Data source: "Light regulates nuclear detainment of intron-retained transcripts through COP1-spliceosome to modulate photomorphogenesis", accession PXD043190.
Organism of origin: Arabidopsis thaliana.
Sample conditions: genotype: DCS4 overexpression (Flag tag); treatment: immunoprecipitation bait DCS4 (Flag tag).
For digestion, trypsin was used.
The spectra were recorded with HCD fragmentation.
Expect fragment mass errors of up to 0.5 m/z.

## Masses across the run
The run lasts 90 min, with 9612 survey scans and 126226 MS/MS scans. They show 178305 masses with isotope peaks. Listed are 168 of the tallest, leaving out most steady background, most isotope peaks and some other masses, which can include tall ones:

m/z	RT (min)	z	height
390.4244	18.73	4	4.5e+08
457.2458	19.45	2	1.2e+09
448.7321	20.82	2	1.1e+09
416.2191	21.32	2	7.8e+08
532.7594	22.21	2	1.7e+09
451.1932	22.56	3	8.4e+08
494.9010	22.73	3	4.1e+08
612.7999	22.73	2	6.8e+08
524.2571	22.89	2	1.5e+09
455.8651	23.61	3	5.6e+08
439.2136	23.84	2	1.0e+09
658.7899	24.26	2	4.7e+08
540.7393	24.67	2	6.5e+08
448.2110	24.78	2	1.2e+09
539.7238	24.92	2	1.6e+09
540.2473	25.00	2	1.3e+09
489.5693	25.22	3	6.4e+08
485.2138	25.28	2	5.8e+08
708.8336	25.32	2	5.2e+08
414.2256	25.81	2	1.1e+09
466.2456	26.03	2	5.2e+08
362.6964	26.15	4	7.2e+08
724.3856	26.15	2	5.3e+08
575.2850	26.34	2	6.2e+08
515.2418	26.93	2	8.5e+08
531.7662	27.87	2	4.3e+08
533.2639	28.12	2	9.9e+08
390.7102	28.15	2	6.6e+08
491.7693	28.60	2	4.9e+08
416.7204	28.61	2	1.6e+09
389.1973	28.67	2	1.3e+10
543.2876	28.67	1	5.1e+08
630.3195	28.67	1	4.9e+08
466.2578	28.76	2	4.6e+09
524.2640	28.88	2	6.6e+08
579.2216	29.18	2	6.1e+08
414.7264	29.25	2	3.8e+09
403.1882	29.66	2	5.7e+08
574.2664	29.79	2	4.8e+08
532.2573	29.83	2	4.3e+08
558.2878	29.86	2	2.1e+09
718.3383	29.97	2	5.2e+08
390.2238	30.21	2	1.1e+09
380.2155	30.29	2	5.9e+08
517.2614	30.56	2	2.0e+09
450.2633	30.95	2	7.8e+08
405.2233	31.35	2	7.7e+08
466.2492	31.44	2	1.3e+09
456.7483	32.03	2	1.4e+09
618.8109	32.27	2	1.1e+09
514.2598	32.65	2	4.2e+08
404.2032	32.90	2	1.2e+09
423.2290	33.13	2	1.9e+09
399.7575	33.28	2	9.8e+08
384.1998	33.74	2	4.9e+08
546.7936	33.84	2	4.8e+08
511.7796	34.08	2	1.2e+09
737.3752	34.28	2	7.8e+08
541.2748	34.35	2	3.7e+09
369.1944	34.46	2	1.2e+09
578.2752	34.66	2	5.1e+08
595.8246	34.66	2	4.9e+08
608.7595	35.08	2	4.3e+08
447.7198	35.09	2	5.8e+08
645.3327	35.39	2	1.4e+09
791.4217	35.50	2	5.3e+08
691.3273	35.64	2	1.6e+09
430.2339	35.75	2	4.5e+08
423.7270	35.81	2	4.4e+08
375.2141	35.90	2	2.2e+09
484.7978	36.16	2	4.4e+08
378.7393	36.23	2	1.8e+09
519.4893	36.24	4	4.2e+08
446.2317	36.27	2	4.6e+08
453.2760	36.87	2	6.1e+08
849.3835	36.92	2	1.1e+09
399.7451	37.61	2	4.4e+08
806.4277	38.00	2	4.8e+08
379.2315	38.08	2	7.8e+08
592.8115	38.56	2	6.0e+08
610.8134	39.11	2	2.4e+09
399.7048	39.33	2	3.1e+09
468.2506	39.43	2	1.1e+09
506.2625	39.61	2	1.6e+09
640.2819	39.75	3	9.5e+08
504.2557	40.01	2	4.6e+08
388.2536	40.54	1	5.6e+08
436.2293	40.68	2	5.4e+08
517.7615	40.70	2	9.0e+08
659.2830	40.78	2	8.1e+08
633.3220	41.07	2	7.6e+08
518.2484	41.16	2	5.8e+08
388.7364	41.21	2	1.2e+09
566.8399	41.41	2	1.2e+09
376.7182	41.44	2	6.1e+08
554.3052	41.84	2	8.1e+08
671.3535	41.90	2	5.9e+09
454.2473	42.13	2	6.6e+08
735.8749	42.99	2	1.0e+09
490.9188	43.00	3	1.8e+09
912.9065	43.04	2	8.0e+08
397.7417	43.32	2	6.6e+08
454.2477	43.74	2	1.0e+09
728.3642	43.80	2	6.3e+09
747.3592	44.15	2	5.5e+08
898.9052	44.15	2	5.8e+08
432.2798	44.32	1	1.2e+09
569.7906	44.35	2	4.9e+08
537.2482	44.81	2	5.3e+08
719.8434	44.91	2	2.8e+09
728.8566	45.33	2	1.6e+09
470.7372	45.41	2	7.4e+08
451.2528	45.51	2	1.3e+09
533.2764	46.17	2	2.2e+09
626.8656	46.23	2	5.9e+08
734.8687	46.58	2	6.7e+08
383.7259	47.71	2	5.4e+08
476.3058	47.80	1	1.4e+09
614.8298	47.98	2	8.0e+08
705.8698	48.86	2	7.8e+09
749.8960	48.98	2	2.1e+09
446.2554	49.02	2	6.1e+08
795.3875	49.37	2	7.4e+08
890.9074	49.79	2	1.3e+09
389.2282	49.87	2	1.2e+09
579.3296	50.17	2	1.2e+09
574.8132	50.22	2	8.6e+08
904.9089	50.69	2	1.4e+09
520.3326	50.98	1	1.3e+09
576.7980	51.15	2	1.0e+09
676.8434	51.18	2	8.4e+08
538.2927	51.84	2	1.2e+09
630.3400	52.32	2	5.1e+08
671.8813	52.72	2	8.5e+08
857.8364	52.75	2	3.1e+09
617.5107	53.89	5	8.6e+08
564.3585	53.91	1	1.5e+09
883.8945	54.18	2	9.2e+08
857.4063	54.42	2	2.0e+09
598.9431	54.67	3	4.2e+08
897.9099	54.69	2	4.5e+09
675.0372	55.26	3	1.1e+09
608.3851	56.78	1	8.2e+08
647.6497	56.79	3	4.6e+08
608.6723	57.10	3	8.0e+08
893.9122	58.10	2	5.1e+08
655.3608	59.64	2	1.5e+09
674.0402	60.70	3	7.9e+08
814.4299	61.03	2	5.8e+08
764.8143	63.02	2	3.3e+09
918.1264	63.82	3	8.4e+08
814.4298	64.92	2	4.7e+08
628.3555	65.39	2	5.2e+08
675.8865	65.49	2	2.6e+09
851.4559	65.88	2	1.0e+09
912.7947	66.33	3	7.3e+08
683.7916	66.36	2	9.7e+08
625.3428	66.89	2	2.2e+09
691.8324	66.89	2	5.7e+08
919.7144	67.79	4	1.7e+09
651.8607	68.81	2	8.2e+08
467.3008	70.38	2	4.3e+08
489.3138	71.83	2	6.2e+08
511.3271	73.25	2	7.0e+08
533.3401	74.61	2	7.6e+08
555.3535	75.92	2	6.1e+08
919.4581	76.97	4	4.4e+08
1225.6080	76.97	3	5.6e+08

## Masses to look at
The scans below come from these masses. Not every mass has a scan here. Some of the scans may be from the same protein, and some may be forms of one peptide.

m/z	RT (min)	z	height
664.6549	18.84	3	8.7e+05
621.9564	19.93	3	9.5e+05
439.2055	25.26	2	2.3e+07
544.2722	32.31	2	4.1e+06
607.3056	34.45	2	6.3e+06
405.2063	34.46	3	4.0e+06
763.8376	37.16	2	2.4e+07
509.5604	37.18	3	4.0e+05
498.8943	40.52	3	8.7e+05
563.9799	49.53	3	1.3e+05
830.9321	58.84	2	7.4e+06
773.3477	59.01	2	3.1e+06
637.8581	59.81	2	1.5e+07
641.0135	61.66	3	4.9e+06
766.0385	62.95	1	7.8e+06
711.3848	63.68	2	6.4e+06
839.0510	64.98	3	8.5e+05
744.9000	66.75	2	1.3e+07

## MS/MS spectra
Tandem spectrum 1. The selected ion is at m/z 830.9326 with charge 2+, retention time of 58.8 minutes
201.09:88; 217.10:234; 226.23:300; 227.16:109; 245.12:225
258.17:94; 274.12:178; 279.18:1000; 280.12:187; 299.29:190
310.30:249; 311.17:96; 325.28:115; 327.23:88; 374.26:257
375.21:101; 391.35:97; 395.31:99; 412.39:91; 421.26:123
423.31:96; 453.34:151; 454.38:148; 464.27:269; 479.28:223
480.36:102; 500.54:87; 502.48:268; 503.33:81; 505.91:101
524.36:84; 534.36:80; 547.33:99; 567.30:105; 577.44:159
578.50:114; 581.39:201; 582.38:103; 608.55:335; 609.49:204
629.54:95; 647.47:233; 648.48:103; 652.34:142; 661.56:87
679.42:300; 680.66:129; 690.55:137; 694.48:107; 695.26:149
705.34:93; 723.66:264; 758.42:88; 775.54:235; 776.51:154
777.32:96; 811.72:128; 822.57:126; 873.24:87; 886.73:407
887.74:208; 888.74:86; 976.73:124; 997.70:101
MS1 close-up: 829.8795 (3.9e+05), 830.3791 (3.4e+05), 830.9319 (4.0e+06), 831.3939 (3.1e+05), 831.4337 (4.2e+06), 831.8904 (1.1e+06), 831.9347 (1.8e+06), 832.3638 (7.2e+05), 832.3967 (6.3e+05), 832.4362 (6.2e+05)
Suggested sequence: TGDPFEQPVIIGKPY - 99%
Protein: DNA-directed RNA polymerase subunit beta (rpoB, P50546)
What each peak is: 274.12: b3+, 279.18: y2+, 464.27: y4+, 577.44: y5+, 647.47: b6+, 648.48: b6+ 13C, 690.55: y6+, 694.48: y12++, 758.42: b7-NH3+, 775.54: b7+, 776.51: b7+ 13C, 886.73: y8+, 887.74: y8+ 13C

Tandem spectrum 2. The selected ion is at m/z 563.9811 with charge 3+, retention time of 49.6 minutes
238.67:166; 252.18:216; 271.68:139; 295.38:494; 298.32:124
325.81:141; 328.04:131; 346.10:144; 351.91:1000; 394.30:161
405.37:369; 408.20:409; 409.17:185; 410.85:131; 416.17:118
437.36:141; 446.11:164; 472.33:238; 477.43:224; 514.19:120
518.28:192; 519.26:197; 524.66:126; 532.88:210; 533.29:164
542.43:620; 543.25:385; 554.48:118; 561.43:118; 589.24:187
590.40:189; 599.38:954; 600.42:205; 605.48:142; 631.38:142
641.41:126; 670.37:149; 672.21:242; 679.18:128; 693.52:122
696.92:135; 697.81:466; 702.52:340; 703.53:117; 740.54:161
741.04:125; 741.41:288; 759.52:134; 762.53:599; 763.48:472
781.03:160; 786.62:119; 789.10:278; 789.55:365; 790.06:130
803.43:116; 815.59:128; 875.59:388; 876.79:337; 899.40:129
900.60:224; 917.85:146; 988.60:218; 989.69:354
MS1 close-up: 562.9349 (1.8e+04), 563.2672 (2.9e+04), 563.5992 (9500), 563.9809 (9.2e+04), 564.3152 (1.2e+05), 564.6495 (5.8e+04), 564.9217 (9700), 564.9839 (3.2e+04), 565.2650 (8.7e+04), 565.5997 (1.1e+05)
Suggested sequence: IPSPGHILIYGPPGSGK - 99%
Protein: Peroxisomal ATPase PEX1 (PEX1, Q9FNP1)
What each peak is: 295.38: b6++, 298.32: b3+, 351.91: b7++, 408.20: b8++, 542.43: y6+, 561.43: a6+, 599.38: y7+, 600.42: y7+ 13C, 672.21: b13++, 696.92: y14++, 702.52: b7+, 703.53: b7+ 13C, 740.54: y15++, 762.53: y8+, 789.10: y16++, 815.59: b8+, 875.59: y9+, 988.60: y10+

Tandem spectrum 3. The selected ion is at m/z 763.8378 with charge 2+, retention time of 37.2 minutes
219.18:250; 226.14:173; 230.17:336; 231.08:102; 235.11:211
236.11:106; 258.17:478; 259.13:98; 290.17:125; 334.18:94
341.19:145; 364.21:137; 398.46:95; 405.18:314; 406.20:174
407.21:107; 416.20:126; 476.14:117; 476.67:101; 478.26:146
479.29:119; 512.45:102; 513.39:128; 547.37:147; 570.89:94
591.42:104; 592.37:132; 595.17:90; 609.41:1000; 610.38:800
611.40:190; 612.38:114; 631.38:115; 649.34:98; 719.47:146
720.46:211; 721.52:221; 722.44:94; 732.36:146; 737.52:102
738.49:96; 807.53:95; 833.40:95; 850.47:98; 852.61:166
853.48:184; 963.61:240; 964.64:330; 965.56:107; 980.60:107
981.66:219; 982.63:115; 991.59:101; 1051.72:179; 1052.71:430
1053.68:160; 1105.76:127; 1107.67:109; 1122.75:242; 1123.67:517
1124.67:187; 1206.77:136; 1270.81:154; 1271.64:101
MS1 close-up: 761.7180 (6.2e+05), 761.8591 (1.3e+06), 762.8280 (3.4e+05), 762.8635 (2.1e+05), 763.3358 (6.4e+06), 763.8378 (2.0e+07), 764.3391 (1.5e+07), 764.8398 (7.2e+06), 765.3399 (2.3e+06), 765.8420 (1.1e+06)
Suggested sequence: AWM[Oxidation]AAQDQPHENL - 99%
Protein: Photosystem II D2 protein (psbD, P56761)
What each peak is: 230.17: a2+, 258.17: b2+, 405.18: b3+, 476.14: b4+, 512.45: y4+, 547.37: b5+, 591.42: y5-H2O+, 592.37: y5-NH3+, 609.41: y5+, 719.47: y6-H2O+ or y12-H2O++, 720.46: y6-NH3+, 737.52: y6+, 852.61: y7+, 980.60: y8+, 1051.72: y9+, 1122.75: y10+

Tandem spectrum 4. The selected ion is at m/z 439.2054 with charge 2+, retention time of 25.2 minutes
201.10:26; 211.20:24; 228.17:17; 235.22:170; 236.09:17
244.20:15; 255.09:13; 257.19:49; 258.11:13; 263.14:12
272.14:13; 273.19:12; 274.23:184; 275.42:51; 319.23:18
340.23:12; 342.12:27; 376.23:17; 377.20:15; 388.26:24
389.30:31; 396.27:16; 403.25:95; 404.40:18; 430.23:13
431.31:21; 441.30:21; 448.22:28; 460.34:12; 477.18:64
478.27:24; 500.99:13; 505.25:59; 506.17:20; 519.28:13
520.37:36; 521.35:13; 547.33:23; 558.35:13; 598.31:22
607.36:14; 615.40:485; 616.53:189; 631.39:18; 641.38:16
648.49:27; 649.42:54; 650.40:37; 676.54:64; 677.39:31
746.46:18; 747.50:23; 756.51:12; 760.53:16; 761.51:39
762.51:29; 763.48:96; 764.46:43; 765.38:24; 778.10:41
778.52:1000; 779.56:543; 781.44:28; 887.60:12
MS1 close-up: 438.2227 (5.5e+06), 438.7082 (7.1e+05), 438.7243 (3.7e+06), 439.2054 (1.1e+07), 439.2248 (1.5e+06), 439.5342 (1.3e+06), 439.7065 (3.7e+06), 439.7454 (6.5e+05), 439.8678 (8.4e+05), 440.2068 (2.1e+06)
Suggested sequence: no peptide assigned

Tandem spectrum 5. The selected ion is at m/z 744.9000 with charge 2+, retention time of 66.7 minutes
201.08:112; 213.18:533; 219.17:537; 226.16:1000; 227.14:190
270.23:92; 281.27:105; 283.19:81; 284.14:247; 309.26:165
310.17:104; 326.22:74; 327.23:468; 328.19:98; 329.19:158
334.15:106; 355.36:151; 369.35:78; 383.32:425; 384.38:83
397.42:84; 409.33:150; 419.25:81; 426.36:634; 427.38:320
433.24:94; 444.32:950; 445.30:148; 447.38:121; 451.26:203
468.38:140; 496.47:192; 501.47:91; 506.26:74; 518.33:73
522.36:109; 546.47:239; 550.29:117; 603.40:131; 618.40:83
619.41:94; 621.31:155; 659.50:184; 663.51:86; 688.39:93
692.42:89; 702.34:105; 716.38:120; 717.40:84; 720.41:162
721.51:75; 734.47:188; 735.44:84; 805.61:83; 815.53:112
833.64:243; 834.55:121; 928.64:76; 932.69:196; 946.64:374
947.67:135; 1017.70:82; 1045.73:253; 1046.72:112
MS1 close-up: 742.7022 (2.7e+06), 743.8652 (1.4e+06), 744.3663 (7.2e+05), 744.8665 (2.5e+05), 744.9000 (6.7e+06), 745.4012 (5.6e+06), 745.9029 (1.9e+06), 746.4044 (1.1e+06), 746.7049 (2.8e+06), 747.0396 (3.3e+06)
Suggested sequence: IVIGLYGDDVPQTV - 99%
Protein: Photosynthetic NDH subunit of lumenal location 5, chloroplastic (PNSL5, Q9ASS6)
What each peak is: 213.18: b2+, 219.17: y2+, 326.22: b3+, 355.36: a4+, 383.32: b4+, 384.38: b4+ 13C, 444.32: y4+, 445.30: y4+ 13C, 468.38: a5+, 496.47: b5+, 659.50: b6+, 928.64: b9-H2O+, 946.64: b9+, 947.67: b9+ 13C, 1045.73: b10+, 1046.72: b10+ 13C

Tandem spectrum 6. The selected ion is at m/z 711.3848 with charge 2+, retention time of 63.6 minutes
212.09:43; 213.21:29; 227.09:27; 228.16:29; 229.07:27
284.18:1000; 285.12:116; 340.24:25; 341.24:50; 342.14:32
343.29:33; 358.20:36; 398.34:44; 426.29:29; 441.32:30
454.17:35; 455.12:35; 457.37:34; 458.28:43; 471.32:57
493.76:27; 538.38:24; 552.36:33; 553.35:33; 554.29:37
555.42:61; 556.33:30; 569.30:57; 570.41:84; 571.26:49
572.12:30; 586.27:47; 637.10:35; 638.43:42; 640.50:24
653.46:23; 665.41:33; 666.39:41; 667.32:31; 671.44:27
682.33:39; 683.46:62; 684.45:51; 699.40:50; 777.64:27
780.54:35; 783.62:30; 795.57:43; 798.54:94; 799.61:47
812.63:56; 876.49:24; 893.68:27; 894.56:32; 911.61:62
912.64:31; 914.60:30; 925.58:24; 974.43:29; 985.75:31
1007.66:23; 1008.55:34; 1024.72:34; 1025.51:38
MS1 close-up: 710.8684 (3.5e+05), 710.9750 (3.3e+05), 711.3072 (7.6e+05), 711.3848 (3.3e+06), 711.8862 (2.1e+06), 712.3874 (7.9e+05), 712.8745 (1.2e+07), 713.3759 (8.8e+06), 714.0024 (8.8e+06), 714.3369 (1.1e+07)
Suggested sequence: VLQNDIDLLNPPA - 99%
Protein: Small ribosomal subunit protein eS27z (RPS27A, O64650) (or a close relative)
What each peak is: 284.18: y3+, 341.24: b3+, 398.34: y4+, 552.36: b5-H2O+, 570.41: b5+, 665.41: b6-H2O+, 666.39: b6-NH3+, 683.46: b6+, 780.54: b7-H2O+, 798.54: b7+, 799.61: b7+ 13C, 894.56: b8-NH3+, 911.61: b8+, 912.64: b8+ 13C, 1007.66: b9-NH3+, 1024.72: b9+

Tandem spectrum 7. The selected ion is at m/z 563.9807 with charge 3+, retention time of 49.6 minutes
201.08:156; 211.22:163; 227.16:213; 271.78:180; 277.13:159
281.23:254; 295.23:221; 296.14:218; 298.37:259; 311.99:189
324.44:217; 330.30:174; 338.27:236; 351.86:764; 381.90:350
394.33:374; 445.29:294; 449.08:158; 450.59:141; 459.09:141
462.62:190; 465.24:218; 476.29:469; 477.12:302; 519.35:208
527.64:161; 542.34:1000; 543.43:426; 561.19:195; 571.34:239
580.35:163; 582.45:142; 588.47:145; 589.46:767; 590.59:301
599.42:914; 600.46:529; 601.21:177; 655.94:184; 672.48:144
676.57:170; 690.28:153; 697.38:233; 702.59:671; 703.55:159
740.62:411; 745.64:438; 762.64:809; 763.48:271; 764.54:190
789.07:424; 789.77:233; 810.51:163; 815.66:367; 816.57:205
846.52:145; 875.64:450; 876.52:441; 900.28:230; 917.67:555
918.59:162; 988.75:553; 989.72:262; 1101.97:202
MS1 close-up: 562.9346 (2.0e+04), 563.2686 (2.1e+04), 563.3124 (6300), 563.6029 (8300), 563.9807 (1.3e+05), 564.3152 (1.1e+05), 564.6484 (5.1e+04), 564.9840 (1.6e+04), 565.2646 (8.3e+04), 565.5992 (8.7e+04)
Same precursor as scan 2 and at about the same time. The peaks in common include scan 2's y6+, y7+, y8+, y9+, y10+, y14++, y15++ and y16++.
Suggested sequence: IPSPGHILIYGPPGSGK - 99%
Protein: Peroxisomal ATPase PEX1 (PEX1, Q9FNP1)
What each peak is: 211.22: b2+, 271.78: y6++, 295.23: b6++, 298.37: b3+, 330.30: y4-H2O+, 351.86: b7++, 381.90: y8++, 445.29: y5+, 465.24: b9++ or y14+++, 542.34: y6+, 543.43: y6+ 13C, 582.45: y7-NH3+, 589.46: b6+, 590.59: b6+ 13C, 599.42: y7+, 697.38: y14++, 702.59: b7+, 703.55: b7+ 13C, 740.62: y15++, 762.64: y8+, 763.48: y8+ 13C, 789.07: y16++, 815.66: b8+, 816.57: b8+ 13C, 875.64: y9+, 988.75: y10+, 989.72: y10+ 13C

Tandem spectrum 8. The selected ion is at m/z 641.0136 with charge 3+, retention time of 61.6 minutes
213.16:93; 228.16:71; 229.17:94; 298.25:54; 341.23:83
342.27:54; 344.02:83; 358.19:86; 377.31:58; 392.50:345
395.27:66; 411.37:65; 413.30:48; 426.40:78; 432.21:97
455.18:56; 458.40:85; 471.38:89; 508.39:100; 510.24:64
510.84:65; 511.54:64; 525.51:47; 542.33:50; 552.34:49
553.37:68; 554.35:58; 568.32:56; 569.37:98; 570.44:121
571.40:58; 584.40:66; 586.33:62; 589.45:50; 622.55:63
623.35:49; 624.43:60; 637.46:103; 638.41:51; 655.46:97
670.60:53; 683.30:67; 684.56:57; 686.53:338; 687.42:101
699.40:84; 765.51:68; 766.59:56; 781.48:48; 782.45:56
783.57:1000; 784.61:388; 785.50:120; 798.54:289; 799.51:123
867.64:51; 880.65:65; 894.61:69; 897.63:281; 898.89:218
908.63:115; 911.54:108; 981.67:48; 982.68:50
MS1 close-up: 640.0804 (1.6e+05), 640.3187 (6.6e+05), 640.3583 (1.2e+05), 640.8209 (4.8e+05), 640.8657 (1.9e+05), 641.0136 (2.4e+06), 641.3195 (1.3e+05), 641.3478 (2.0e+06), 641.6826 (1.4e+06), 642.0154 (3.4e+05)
Compared with scan 6, the neutral mass is about 499.26 Da heavier. Recurring here: scan 6's b3+, b5+ and b7+. Moved by the same mass: scan 6's y3+ to 783.57 (y7+ here), y4+ to 897.63 (y8+ here).
Suggested sequence: VLQNDIDLLNPPAELEK - 99%
Protein: Small ribosomal subunit protein eS27z (RPS27A, O64650) (or a close relative)
What each peak is: 213.16: b2+, 341.23: b3+, 344.02: y6++, 392.50: y7++, 570.44: b5+, 589.45: y5+, 655.46: a6+, 686.53: y6+, 687.42: y6+ 13C, 765.51: y7-H2O+, 781.48: b7-NH3+, 783.57: y7+, 784.61: y7+ 13C, 798.54: b7+, 799.51: b7+ 13C, 894.61: b8-NH3+, 897.63: y8+, 911.54: b8+ or y16++

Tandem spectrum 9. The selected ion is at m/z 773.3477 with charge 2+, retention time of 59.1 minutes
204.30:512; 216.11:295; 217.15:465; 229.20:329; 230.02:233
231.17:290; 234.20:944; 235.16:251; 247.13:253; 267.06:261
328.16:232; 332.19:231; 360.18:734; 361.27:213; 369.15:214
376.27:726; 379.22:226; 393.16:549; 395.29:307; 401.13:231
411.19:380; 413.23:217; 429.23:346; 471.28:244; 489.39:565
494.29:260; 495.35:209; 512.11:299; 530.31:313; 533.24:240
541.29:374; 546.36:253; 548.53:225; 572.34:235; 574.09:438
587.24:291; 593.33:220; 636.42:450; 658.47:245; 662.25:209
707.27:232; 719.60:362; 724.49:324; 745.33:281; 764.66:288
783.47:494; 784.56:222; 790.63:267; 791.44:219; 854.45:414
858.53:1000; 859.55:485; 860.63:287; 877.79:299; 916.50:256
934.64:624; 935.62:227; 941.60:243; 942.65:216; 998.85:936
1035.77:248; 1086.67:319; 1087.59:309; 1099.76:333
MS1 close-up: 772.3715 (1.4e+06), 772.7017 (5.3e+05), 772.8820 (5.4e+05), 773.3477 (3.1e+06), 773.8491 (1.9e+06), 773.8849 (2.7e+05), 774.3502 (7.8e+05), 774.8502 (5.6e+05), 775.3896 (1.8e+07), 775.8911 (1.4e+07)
Suggested sequence: [Gln->pyro-Glu]-QFTSTGSAFM[Oxidation]IGDGK - 99%
Protein: Protease Do-like 2, chloroplastic (DEGP2, O82261)
What each peak is: 204.30: y2+, 231.17: a2+, 332.19: a3+, 360.18: b3+, 361.27: b3+ 13C, 376.27: y4+, 429.23: b4-H2O+, 471.28: y9++ or y5-H2O+, 489.39: y5+, 530.31: b5-H2O+, 548.53: b5+, 587.24: b6-H2O+, 636.42: y6+, 745.33: b8-H2O+, 764.66: precursor-H2O++, 783.47: y7+, 784.56: y7+ 13C, 854.45: y8+, 941.60: y9+, 998.85: y10+, 1099.76: y11+

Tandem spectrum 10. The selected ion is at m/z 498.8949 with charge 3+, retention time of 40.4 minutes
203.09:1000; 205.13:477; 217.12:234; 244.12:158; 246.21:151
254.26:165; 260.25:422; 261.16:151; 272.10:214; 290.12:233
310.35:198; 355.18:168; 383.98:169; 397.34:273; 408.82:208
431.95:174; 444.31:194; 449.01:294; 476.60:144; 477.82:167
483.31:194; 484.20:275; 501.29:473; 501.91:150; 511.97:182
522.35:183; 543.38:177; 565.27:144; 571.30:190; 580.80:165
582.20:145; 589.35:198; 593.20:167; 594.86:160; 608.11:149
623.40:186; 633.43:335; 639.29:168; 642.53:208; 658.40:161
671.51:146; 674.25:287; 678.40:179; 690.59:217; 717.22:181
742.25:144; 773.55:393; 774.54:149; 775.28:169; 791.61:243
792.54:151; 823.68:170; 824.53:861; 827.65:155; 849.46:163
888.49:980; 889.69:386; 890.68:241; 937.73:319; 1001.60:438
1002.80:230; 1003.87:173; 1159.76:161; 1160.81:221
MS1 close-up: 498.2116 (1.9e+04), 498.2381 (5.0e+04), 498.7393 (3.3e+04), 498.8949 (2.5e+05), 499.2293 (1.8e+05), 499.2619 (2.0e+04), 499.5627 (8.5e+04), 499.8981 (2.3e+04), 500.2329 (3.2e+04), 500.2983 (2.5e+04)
Suggested sequence: FGMGTLDDM[Oxidation]NHLK - 99%
Protein: DNA-directed RNA polymerase subunit beta (rpoB, P50546)
What each peak is: 205.13: b2+, 260.25: y2+, 397.34: y3+, 501.29: y8++, 589.35: b6-H2O+, 658.40: y5+, 773.55: y6+, 774.54: y6+ 13C, 888.49: y7+, 1001.60: y8+, 1002.80: y8+ 13C, 1159.76: y10+

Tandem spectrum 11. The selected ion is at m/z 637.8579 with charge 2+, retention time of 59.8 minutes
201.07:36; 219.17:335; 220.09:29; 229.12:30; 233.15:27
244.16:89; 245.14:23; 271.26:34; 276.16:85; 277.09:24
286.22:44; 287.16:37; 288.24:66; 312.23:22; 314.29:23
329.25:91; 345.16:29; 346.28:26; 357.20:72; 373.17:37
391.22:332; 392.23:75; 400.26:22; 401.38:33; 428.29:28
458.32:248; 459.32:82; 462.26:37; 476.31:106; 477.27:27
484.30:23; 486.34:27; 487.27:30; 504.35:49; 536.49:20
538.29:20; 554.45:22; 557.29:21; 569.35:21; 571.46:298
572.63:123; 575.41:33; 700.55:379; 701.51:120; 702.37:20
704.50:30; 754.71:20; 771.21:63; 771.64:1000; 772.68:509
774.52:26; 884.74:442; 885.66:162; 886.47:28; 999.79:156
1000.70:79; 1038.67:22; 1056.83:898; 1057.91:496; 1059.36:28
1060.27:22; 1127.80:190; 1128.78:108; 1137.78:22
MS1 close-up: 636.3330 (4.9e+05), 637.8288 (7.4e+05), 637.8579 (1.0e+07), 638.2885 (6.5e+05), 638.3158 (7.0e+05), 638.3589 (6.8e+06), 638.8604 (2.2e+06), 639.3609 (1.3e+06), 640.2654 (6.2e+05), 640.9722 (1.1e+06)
Suggested sequence: FAGDIAEIGIIR - 99%
Protein: Protease Do-like 2, chloroplastic (DEGP2, O82261)
What each peak is: 201.07: b2-H2O+, 219.17: b2+, 271.26: y2-NH3+, 276.16: b3+, 288.24: y2+, 373.17: b4-H2O+, 391.22: b4+, 392.23: b4+ 13C, 401.38: y3+, 458.32: y4+, 459.32: y4+ 13C, 476.31: a5+, 486.34: b5-H2O+, 504.35: b5+, 554.45: y5-NH3+, 557.29: b6-H2O+, 571.46: y5+, 572.63: y5+ 13C, 575.41: b6+, 700.55: y6+, 701.51: y6+ 13C, 704.50: b7+, 771.64: y7+, 772.68: y7+ 13C, 884.74: y8+, 885.66: y8+ 13C, 999.79: y9+, 1000.70: y9+ 13C, 1038.67: y10-H2O+, 1056.83: y10+, 1057.91: y10+ 13C, 1127.80: y11+, 1128.78: y11+ 13C

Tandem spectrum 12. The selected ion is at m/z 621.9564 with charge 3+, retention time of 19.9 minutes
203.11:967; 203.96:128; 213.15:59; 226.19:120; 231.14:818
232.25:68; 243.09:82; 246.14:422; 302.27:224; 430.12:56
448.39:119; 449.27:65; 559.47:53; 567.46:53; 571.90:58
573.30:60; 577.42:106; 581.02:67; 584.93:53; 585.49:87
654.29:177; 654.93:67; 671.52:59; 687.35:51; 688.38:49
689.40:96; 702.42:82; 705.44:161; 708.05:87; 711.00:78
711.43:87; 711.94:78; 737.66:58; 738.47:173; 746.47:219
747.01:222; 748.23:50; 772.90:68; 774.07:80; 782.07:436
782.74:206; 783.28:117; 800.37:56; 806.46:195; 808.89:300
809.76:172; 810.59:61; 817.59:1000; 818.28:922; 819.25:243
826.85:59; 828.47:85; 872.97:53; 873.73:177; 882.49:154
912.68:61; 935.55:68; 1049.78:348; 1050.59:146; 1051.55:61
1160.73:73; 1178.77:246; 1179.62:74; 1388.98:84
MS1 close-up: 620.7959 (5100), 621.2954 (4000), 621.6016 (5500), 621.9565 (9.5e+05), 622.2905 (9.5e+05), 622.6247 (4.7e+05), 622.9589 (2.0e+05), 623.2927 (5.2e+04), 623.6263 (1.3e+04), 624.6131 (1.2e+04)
Suggested sequence: TEAAANKENETQESDVK - 99%
Protein: Methyl-CpG-binding domain-containing protein 10 (MBD10, Q9XI36)
What each peak is: 203.11: a2+, 213.15: b2-H2O+, 231.14: b2+, 246.14: y2+, 302.27: b3+, 448.39: y4+, 559.47: y5-H2O+, 577.42: y5+, 654.29: y11++, 687.35: y6-H2O+, 705.44: y6+, 711.00: y12++, 737.66: y13-H2O++, 746.47: y13++, 782.07: y14++, 806.46: y7+, 817.59: y15++, 872.97: y16-H2O++, 935.55: y8+, 1049.78: y9+, 1050.59: y9+ 13C, 1178.77: y10+, 1179.62: y10+ 13C

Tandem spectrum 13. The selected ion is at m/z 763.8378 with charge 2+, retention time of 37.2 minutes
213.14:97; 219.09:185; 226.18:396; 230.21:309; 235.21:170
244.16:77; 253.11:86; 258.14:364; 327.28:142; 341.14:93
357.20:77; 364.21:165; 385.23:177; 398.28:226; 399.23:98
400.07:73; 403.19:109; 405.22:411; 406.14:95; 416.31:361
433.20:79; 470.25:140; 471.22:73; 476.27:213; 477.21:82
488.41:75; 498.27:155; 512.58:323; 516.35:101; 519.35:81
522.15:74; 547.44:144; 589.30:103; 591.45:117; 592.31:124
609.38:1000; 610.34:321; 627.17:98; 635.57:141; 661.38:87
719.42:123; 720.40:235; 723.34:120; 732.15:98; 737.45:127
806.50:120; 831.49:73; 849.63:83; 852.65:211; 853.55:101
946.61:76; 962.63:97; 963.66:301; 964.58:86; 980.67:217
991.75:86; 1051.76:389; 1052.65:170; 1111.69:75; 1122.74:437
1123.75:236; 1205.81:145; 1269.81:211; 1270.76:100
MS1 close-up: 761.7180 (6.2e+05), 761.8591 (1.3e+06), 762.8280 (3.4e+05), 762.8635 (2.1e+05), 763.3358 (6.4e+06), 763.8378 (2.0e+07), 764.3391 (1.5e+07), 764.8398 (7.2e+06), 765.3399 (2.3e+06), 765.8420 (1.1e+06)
Same precursor as scan 3 and at about the same time. Shared peaks include scan 3's b5+, y4+, y5+, y6+, y7+, y8+, y9+ and y10+.
Suggested sequence: AWM[Oxidation]AAQDQPHENL - 99%
Protein: Photosystem II D2 protein (psbD, P56761)
What each peak is: 230.21: a2+, 258.14: b2+, 357.20: y3-H2O+, 405.22: b3+, 406.14: b3+ 13C, 476.27: b4+, 477.21: b4+ 13C, 512.58: y4+, 519.35: a5+, 547.44: b5+, 591.45: y5-H2O+, 609.38: y5+, 610.34: y5+ 13C, 635.57: y11++, 737.45: y6+, 852.65: y7+, 853.55: y7+ 13C, 962.63: y8-H2O+, 963.66: y8-NH3+, 964.58: y8-NH3+ 13C, 980.67: y8+, 1051.76: y9+, 1052.65: y9+ 13C, 1122.74: y10+, 1123.75: y10+ 13C, 1269.81: y11+, 1270.76: y11+ 13C

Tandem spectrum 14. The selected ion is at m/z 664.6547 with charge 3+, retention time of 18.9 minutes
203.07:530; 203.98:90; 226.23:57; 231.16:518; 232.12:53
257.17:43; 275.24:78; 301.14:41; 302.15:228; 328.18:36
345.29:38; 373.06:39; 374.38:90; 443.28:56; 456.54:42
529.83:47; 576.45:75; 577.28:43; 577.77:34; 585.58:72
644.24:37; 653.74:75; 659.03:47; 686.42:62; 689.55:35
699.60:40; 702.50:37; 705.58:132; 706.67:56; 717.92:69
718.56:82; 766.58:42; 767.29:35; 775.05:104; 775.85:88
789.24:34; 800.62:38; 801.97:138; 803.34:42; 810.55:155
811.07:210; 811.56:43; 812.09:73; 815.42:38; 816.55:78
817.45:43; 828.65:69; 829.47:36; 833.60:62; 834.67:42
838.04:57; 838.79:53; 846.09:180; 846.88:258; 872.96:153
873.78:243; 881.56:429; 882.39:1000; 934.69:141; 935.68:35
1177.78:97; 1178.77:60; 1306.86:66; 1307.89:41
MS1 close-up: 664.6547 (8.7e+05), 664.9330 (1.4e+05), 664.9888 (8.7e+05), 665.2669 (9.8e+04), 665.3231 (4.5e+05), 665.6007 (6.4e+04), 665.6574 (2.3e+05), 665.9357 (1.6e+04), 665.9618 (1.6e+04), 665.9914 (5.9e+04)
Compared with scan 12, this peptide measures about 128.09 Da heavier. Recurring here: that scan's b2+ and b3+. Shifted by that mass: that scan's y2+ to 374.38 (y3+ here), y4+ to 576.45 (y5+ here), y5+ to 705.58 (y6+ here), y6+ to 833.60 (y7+ here), y7+ to 934.69 (y8+ here).
Suggested sequence: TEAAANKENETQESDVKK - 99%
Protein: Methyl-CpG-binding domain-containing protein 10 (MBD10, Q9XI36)
What each peak is: 203.07: a2+, 231.16: b2+, 275.24: y2+, 302.15: b3+, 374.38: y3+, 529.83: b10++, 576.45: y5+, 686.42: b7+, 705.58: y6+, 706.67: y6+ 13C, 717.92: y12++, 775.05: y13++, 815.42: b8+, 816.55: y7-NH3+, 817.45: y7-NH3+ 13C, 833.60: y7+, 834.67: y7+ 13C, 846.09: y15++, 881.56: y16++, 934.69: y8+, 935.68: y8+ 13C, 1177.78: y10+, 1178.77: y10+ 13C, 1306.86: y11+, 1307.89: y11+ 13C

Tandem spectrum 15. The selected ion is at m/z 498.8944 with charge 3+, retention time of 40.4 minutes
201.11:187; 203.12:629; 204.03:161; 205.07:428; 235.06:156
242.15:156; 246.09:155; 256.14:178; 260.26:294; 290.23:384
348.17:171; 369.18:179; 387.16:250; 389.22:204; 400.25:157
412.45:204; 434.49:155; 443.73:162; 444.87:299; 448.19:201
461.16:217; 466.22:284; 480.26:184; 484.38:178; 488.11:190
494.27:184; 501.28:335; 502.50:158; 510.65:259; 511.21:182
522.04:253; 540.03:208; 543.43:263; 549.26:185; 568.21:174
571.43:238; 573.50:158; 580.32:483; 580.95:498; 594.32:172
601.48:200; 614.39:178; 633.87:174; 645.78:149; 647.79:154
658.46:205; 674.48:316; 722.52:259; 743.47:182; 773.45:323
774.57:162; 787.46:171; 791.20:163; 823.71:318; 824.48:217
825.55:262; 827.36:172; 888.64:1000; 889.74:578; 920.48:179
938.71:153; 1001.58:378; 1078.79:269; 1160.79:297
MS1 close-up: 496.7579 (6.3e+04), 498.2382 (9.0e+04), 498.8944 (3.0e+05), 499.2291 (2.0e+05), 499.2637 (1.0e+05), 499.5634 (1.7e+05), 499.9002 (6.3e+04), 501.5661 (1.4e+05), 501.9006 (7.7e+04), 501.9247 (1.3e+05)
Same precursor as scan 10 and at about the same time. Recurring here: scan 10's b2+, y2+, y5+, y6+, y7+, y8+ and y8++.
Suggested sequence: FGMGTLDDM[Oxidation]NHLK - 99%
Protein: DNA-directed RNA polymerase subunit beta (rpoB, P50546)
What each peak is: 205.07: b2+, 260.26: y2+, 444.87: y7++, 494.27: b5+, 501.28: y8++, 511.21: y4+, 580.32: y10++, 645.78: y11++, 658.46: y5+, 674.48: y12++, 722.52: b7+, 773.45: y6+, 774.57: y6+ 13C, 888.64: y7+, 889.74: y7+ 13C, 1001.58: y8+

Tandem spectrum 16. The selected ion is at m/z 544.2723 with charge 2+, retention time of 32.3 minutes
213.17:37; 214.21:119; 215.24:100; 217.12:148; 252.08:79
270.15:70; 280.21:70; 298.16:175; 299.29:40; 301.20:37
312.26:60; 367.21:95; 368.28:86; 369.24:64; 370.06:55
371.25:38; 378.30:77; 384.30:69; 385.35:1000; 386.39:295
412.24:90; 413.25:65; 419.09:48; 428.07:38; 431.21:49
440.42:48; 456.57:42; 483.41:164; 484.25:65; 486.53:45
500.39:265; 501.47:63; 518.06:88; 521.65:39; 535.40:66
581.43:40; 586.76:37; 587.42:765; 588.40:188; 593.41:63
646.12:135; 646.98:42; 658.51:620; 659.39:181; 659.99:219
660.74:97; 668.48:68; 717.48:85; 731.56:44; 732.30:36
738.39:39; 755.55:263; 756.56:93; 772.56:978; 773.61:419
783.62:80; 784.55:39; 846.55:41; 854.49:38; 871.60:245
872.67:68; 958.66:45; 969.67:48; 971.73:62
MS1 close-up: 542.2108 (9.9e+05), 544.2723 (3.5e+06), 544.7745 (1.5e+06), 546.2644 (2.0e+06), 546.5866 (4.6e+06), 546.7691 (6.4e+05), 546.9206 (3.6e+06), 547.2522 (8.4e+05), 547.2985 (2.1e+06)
Suggested sequence: ESVNASDPLR - 99%
Protein: Transcription elongation factor TFIIS (TFIIS, Q9ZVH8)
What each peak is: 217.12: b2+, 298.16: b3-H2O+, 385.35: y3+, 386.39: y3+ 13C, 412.24: b4-H2O+, 483.41: y4-NH3+ or b5-H2O+, 500.39: y4+, 535.40: precursor-H2O++, 587.42: y5+, 588.40: b6+, 658.51: y6+, 659.39: y6+ 13C, 755.55: y7-NH3+, 756.56: y7-NH3+ 13C, 772.56: y7+, 773.61: y7+ 13C, 854.49: y8-NH3+, 871.60: y8+, 872.67: y8+ 13C, 958.66: y9+

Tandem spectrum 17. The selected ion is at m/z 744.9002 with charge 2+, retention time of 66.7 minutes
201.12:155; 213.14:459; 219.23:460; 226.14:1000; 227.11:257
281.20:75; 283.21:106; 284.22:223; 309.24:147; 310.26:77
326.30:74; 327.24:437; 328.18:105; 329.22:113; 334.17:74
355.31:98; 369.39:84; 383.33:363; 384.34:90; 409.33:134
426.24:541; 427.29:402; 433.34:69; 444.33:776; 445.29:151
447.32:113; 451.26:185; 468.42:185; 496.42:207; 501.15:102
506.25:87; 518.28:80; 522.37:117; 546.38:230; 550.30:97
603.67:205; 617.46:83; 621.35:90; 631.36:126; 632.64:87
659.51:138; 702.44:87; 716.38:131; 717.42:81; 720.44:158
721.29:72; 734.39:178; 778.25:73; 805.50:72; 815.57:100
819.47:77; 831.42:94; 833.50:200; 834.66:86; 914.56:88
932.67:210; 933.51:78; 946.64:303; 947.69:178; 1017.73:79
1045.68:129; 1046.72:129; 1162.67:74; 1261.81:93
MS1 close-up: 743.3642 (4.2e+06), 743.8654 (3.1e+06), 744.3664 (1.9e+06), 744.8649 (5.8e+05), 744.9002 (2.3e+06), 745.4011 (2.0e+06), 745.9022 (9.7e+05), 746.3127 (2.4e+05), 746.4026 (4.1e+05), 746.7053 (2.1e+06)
Same precursor as scan 5 and at about the same time. The peaks in common include that scan's b3+, b4+, b5+, b6+, b9+, b10+, y2+ and y4+.
Suggested sequence: IVIGLYGDDVPQTV - 99%
Protein: Photosynthetic NDH subunit of lumenal location 5, chloroplastic (PNSL5, Q9ASS6)
What each peak is: 201.12: y2-H2O+, 213.14: b2+, 219.23: y2+, 326.30: b3+, 329.22: y3-H2O+, 355.31: a4+, 383.33: b4+, 384.34: b4+ 13C, 444.33: y4+, 445.29: y4+ 13C, 468.42: a5+, 496.42: b5+, 659.51: b6+, 716.38: b7+, 831.42: b8+, 946.64: b9+, 947.69: b9+ 13C, 1017.73: a10+, 1045.68: b10+

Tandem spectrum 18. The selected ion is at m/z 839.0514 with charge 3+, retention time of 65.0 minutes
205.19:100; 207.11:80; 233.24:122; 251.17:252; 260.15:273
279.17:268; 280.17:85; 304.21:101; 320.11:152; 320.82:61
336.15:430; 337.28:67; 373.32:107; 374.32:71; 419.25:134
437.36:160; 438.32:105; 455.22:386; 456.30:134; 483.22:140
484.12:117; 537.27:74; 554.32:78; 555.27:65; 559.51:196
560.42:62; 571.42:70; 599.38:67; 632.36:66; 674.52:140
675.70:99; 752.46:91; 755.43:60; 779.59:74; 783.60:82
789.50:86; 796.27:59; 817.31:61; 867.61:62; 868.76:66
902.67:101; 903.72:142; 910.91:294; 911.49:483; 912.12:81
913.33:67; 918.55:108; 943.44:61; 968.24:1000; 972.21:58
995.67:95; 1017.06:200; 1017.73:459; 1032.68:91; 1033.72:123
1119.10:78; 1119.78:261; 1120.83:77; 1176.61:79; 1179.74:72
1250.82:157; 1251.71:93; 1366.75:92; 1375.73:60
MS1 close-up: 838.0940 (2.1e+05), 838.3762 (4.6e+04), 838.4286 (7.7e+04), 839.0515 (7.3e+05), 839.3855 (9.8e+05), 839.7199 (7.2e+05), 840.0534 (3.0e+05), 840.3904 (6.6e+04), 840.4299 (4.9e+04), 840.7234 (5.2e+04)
Suggested sequence: YDGFVISGSSHDAFENDDWILK - 99%
Protein: Gamma-glutamyl peptidase 1 (GGP1, Q9M0A7)
What each peak is: 251.17: a2+, 260.15: y2+, 279.17: b2+, 336.15: b3+, 373.32: y3+, 455.22: a4+, 483.22: b4+, 559.51: y4+, 560.42: y4+ 13C, 674.52: y5+, 789.50: y6+, 867.61: y15++, 903.72: y7+, 910.91: y16++, 1017.06: y18++, 1032.68: y8+, 1119.10: y20++, 1179.74: y9+, 1250.82: y10+, 1251.71: y10+ 13C

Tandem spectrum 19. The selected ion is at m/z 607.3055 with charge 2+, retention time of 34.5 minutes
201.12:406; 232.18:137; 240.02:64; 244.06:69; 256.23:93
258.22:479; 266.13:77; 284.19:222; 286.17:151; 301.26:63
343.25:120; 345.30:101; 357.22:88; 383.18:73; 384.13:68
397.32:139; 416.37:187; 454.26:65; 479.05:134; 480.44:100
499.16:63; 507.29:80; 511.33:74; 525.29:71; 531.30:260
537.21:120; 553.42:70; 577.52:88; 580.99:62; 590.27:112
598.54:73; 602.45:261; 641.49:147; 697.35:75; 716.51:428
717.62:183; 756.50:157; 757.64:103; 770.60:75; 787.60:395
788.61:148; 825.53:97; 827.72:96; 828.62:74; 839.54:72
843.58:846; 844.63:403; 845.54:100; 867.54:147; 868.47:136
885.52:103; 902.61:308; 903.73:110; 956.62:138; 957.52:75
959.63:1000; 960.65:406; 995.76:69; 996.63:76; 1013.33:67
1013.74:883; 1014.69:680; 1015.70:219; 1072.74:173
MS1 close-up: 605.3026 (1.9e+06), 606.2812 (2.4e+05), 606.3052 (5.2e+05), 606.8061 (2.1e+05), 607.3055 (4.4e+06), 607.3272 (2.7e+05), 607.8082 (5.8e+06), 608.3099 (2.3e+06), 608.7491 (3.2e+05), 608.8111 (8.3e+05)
Suggested sequence: SLGLSDEDLHK - 99%
Protein: hypothetical protein (AT9943_LOCUS15100, A0A7G2EYH0)
What each peak is: 201.12: b2+, 258.22: b3+, 284.19: y2+, 343.25: a4+, 397.32: y3+, 479.05: y8++, 507.29: y9++, 598.54: precursor-H2O++, 641.49: y5+, 756.50: y6+, 825.53: y7-H2O+, 843.58: y7+, 844.63: y7+ 13C, 956.62: y8+, 957.52: y8+ 13C, 995.76: y9-H2O+, 996.63: y9-NH3+, 1013.74: y9+, 1014.69: y9+ 13C

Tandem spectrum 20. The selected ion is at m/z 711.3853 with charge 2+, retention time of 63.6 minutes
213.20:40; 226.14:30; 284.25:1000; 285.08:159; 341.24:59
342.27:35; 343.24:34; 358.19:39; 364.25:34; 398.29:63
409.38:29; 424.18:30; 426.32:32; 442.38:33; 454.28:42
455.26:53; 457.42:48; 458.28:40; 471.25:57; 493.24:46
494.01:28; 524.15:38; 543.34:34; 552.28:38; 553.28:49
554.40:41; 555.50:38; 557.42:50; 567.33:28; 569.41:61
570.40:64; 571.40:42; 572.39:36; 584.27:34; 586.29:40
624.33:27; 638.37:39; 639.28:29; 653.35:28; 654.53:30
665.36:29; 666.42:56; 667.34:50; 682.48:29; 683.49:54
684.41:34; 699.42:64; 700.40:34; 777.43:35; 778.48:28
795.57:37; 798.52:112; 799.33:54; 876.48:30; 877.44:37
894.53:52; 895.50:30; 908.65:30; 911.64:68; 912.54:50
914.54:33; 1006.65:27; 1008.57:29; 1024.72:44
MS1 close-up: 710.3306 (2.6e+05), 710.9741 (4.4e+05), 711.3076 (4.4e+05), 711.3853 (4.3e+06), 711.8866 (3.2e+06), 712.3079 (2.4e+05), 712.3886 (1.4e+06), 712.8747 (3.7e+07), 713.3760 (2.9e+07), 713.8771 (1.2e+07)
Same precursor as scan 6 and at about the same time. Recurring here: scan 6's b3+, b5+, b6+, b7+, b8+, b9+, y3+ and y4+.
Suggested sequence: VLQNDIDLLNPPA - 99%
Protein: Small ribosomal subunit protein eS27z (RPS27A, O64650) (or a close relative)
What each peak is: 213.20: b2+, 284.25: y3+, 341.24: b3+, 398.29: y4+, 455.26: b4+, 553.28: b5-NH3+, 570.40: b5+, 665.36: b6-H2O+, 666.42: b6-NH3+, 683.49: b6+, 798.52: b7+, 799.33: b7+ 13C, 894.53: b8-NH3+, 895.50: b8-NH3+ 13C, 911.64: b8+, 912.54: b8+ 13C, 1006.65: b9-H2O+, 1024.72: b9+

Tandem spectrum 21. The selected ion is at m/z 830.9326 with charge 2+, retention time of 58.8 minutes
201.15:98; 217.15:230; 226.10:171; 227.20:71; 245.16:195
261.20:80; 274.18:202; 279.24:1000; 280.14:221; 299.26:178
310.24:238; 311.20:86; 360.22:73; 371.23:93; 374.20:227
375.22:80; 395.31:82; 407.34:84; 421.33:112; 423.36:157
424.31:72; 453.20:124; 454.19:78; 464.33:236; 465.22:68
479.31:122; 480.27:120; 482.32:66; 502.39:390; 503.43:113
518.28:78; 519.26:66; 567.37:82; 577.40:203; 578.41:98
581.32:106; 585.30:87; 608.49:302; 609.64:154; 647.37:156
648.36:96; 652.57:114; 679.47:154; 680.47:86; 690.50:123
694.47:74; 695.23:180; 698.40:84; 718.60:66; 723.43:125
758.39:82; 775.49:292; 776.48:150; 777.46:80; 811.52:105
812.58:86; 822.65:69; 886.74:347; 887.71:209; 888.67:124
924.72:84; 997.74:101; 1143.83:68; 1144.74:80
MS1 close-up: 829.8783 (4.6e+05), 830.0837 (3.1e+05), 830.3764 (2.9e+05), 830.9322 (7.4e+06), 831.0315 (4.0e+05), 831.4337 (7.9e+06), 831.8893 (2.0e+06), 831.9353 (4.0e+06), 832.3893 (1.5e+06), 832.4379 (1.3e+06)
The same precursor as scan 1 and at about the same time. Shared peaks include that scan's b6+, b7+, y2+, y4+, y5+, y6+, y8+ and y12++.
Suggested sequence: TGDPFEQPVIIGKPY - 99%
Protein: DNA-directed RNA polymerase subunit beta (rpoB, P50546)
What each peak is: 261.20: y2-H2O+, 274.18: b3+, 279.24: y2+, 371.23: b4+, 395.31: y7++, 407.34: y3+, 464.33: y4+, 465.22: y4+ 13C, 518.28: b5+, 577.40: y5+, 578.41: y5+ 13C, 647.37: b6+, 690.50: y6+, 694.47: y12++, 758.39: b7-NH3+, 775.49: b7+, 776.48: b7+ 13C, 886.74: y8+, 887.71: y8+ 13C, 1143.83: y10+

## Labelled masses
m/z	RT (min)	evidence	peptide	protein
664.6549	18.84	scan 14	TEAAANKENETQESDVKK	MBD10
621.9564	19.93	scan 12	TEAAANKENETQESDVK	MBD10
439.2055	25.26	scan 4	unassigned	-
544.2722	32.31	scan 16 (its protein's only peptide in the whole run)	ESVNASDPLR	TFIIS (rests on one peptide)
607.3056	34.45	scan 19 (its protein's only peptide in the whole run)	SLGLSDEDLHK	hypothetical protein (A0A7G2EYH0) (rests on one peptide)
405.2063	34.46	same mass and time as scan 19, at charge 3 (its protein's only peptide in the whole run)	SLGLSDEDLHK	hypothetical protein (A0A7G2EYH0) (rests on one peptide)
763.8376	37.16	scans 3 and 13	AWM[Oxidation]AAQDQPHENL	psbD
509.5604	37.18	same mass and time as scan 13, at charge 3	AWM[Oxidation]AAQDQPHENL	psbD
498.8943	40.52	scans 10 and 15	FGMGTLDDM[Oxidation]NHLK	rpoB
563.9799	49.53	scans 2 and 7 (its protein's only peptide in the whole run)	IPSPGHILIYGPPGSGK	PEX1 (rests on one peptide)
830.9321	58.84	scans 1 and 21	TGDPFEQPVIIGKPY	rpoB
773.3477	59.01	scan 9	[Gln->pyro-Glu]-QFTSTGSAFM[Oxidation]IGDGK	DEGP2
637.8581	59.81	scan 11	FAGDIAEIGIIR	DEGP2
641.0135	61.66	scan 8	VLQNDIDLLNPPAELEK	RPS27A (or a close relative)
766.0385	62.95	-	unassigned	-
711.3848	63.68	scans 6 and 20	VLQNDIDLLNPPA	RPS27A (or a close relative)
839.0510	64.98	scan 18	YDGFVISGSSHDAFENDDWILK	GGP1
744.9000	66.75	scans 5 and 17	IVIGLYGDDVPQTV	PNSL5

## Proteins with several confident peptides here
- Scans 1, 10, 15 and 21: 2 peptides of DNA-directed RNA polymerase subunit beta (rpoB, P50546). These scans cover residues 298-310 and 934-948 of its 1072 residues.
- Scans 6, 8 and 20: 2 peptides of Small ribosomal subunit protein eS27z (RPS27A, O64650). These scans cover residues 2-18 of its 84 residues. Each could also come from a close relative.
- Scans 9 and 11: 2 peptides of Protease Do-like 2, chloroplastic (DEGP2, O82261). These scans cover residues 139-153 and 400-411 of its 607 residues.
- Scans 12 and 14: 2 peptides of Methyl-CpG-binding domain-containing protein 10 (MBD10, Q9XI36). These scans cover residues 328-345 of its 384 residues.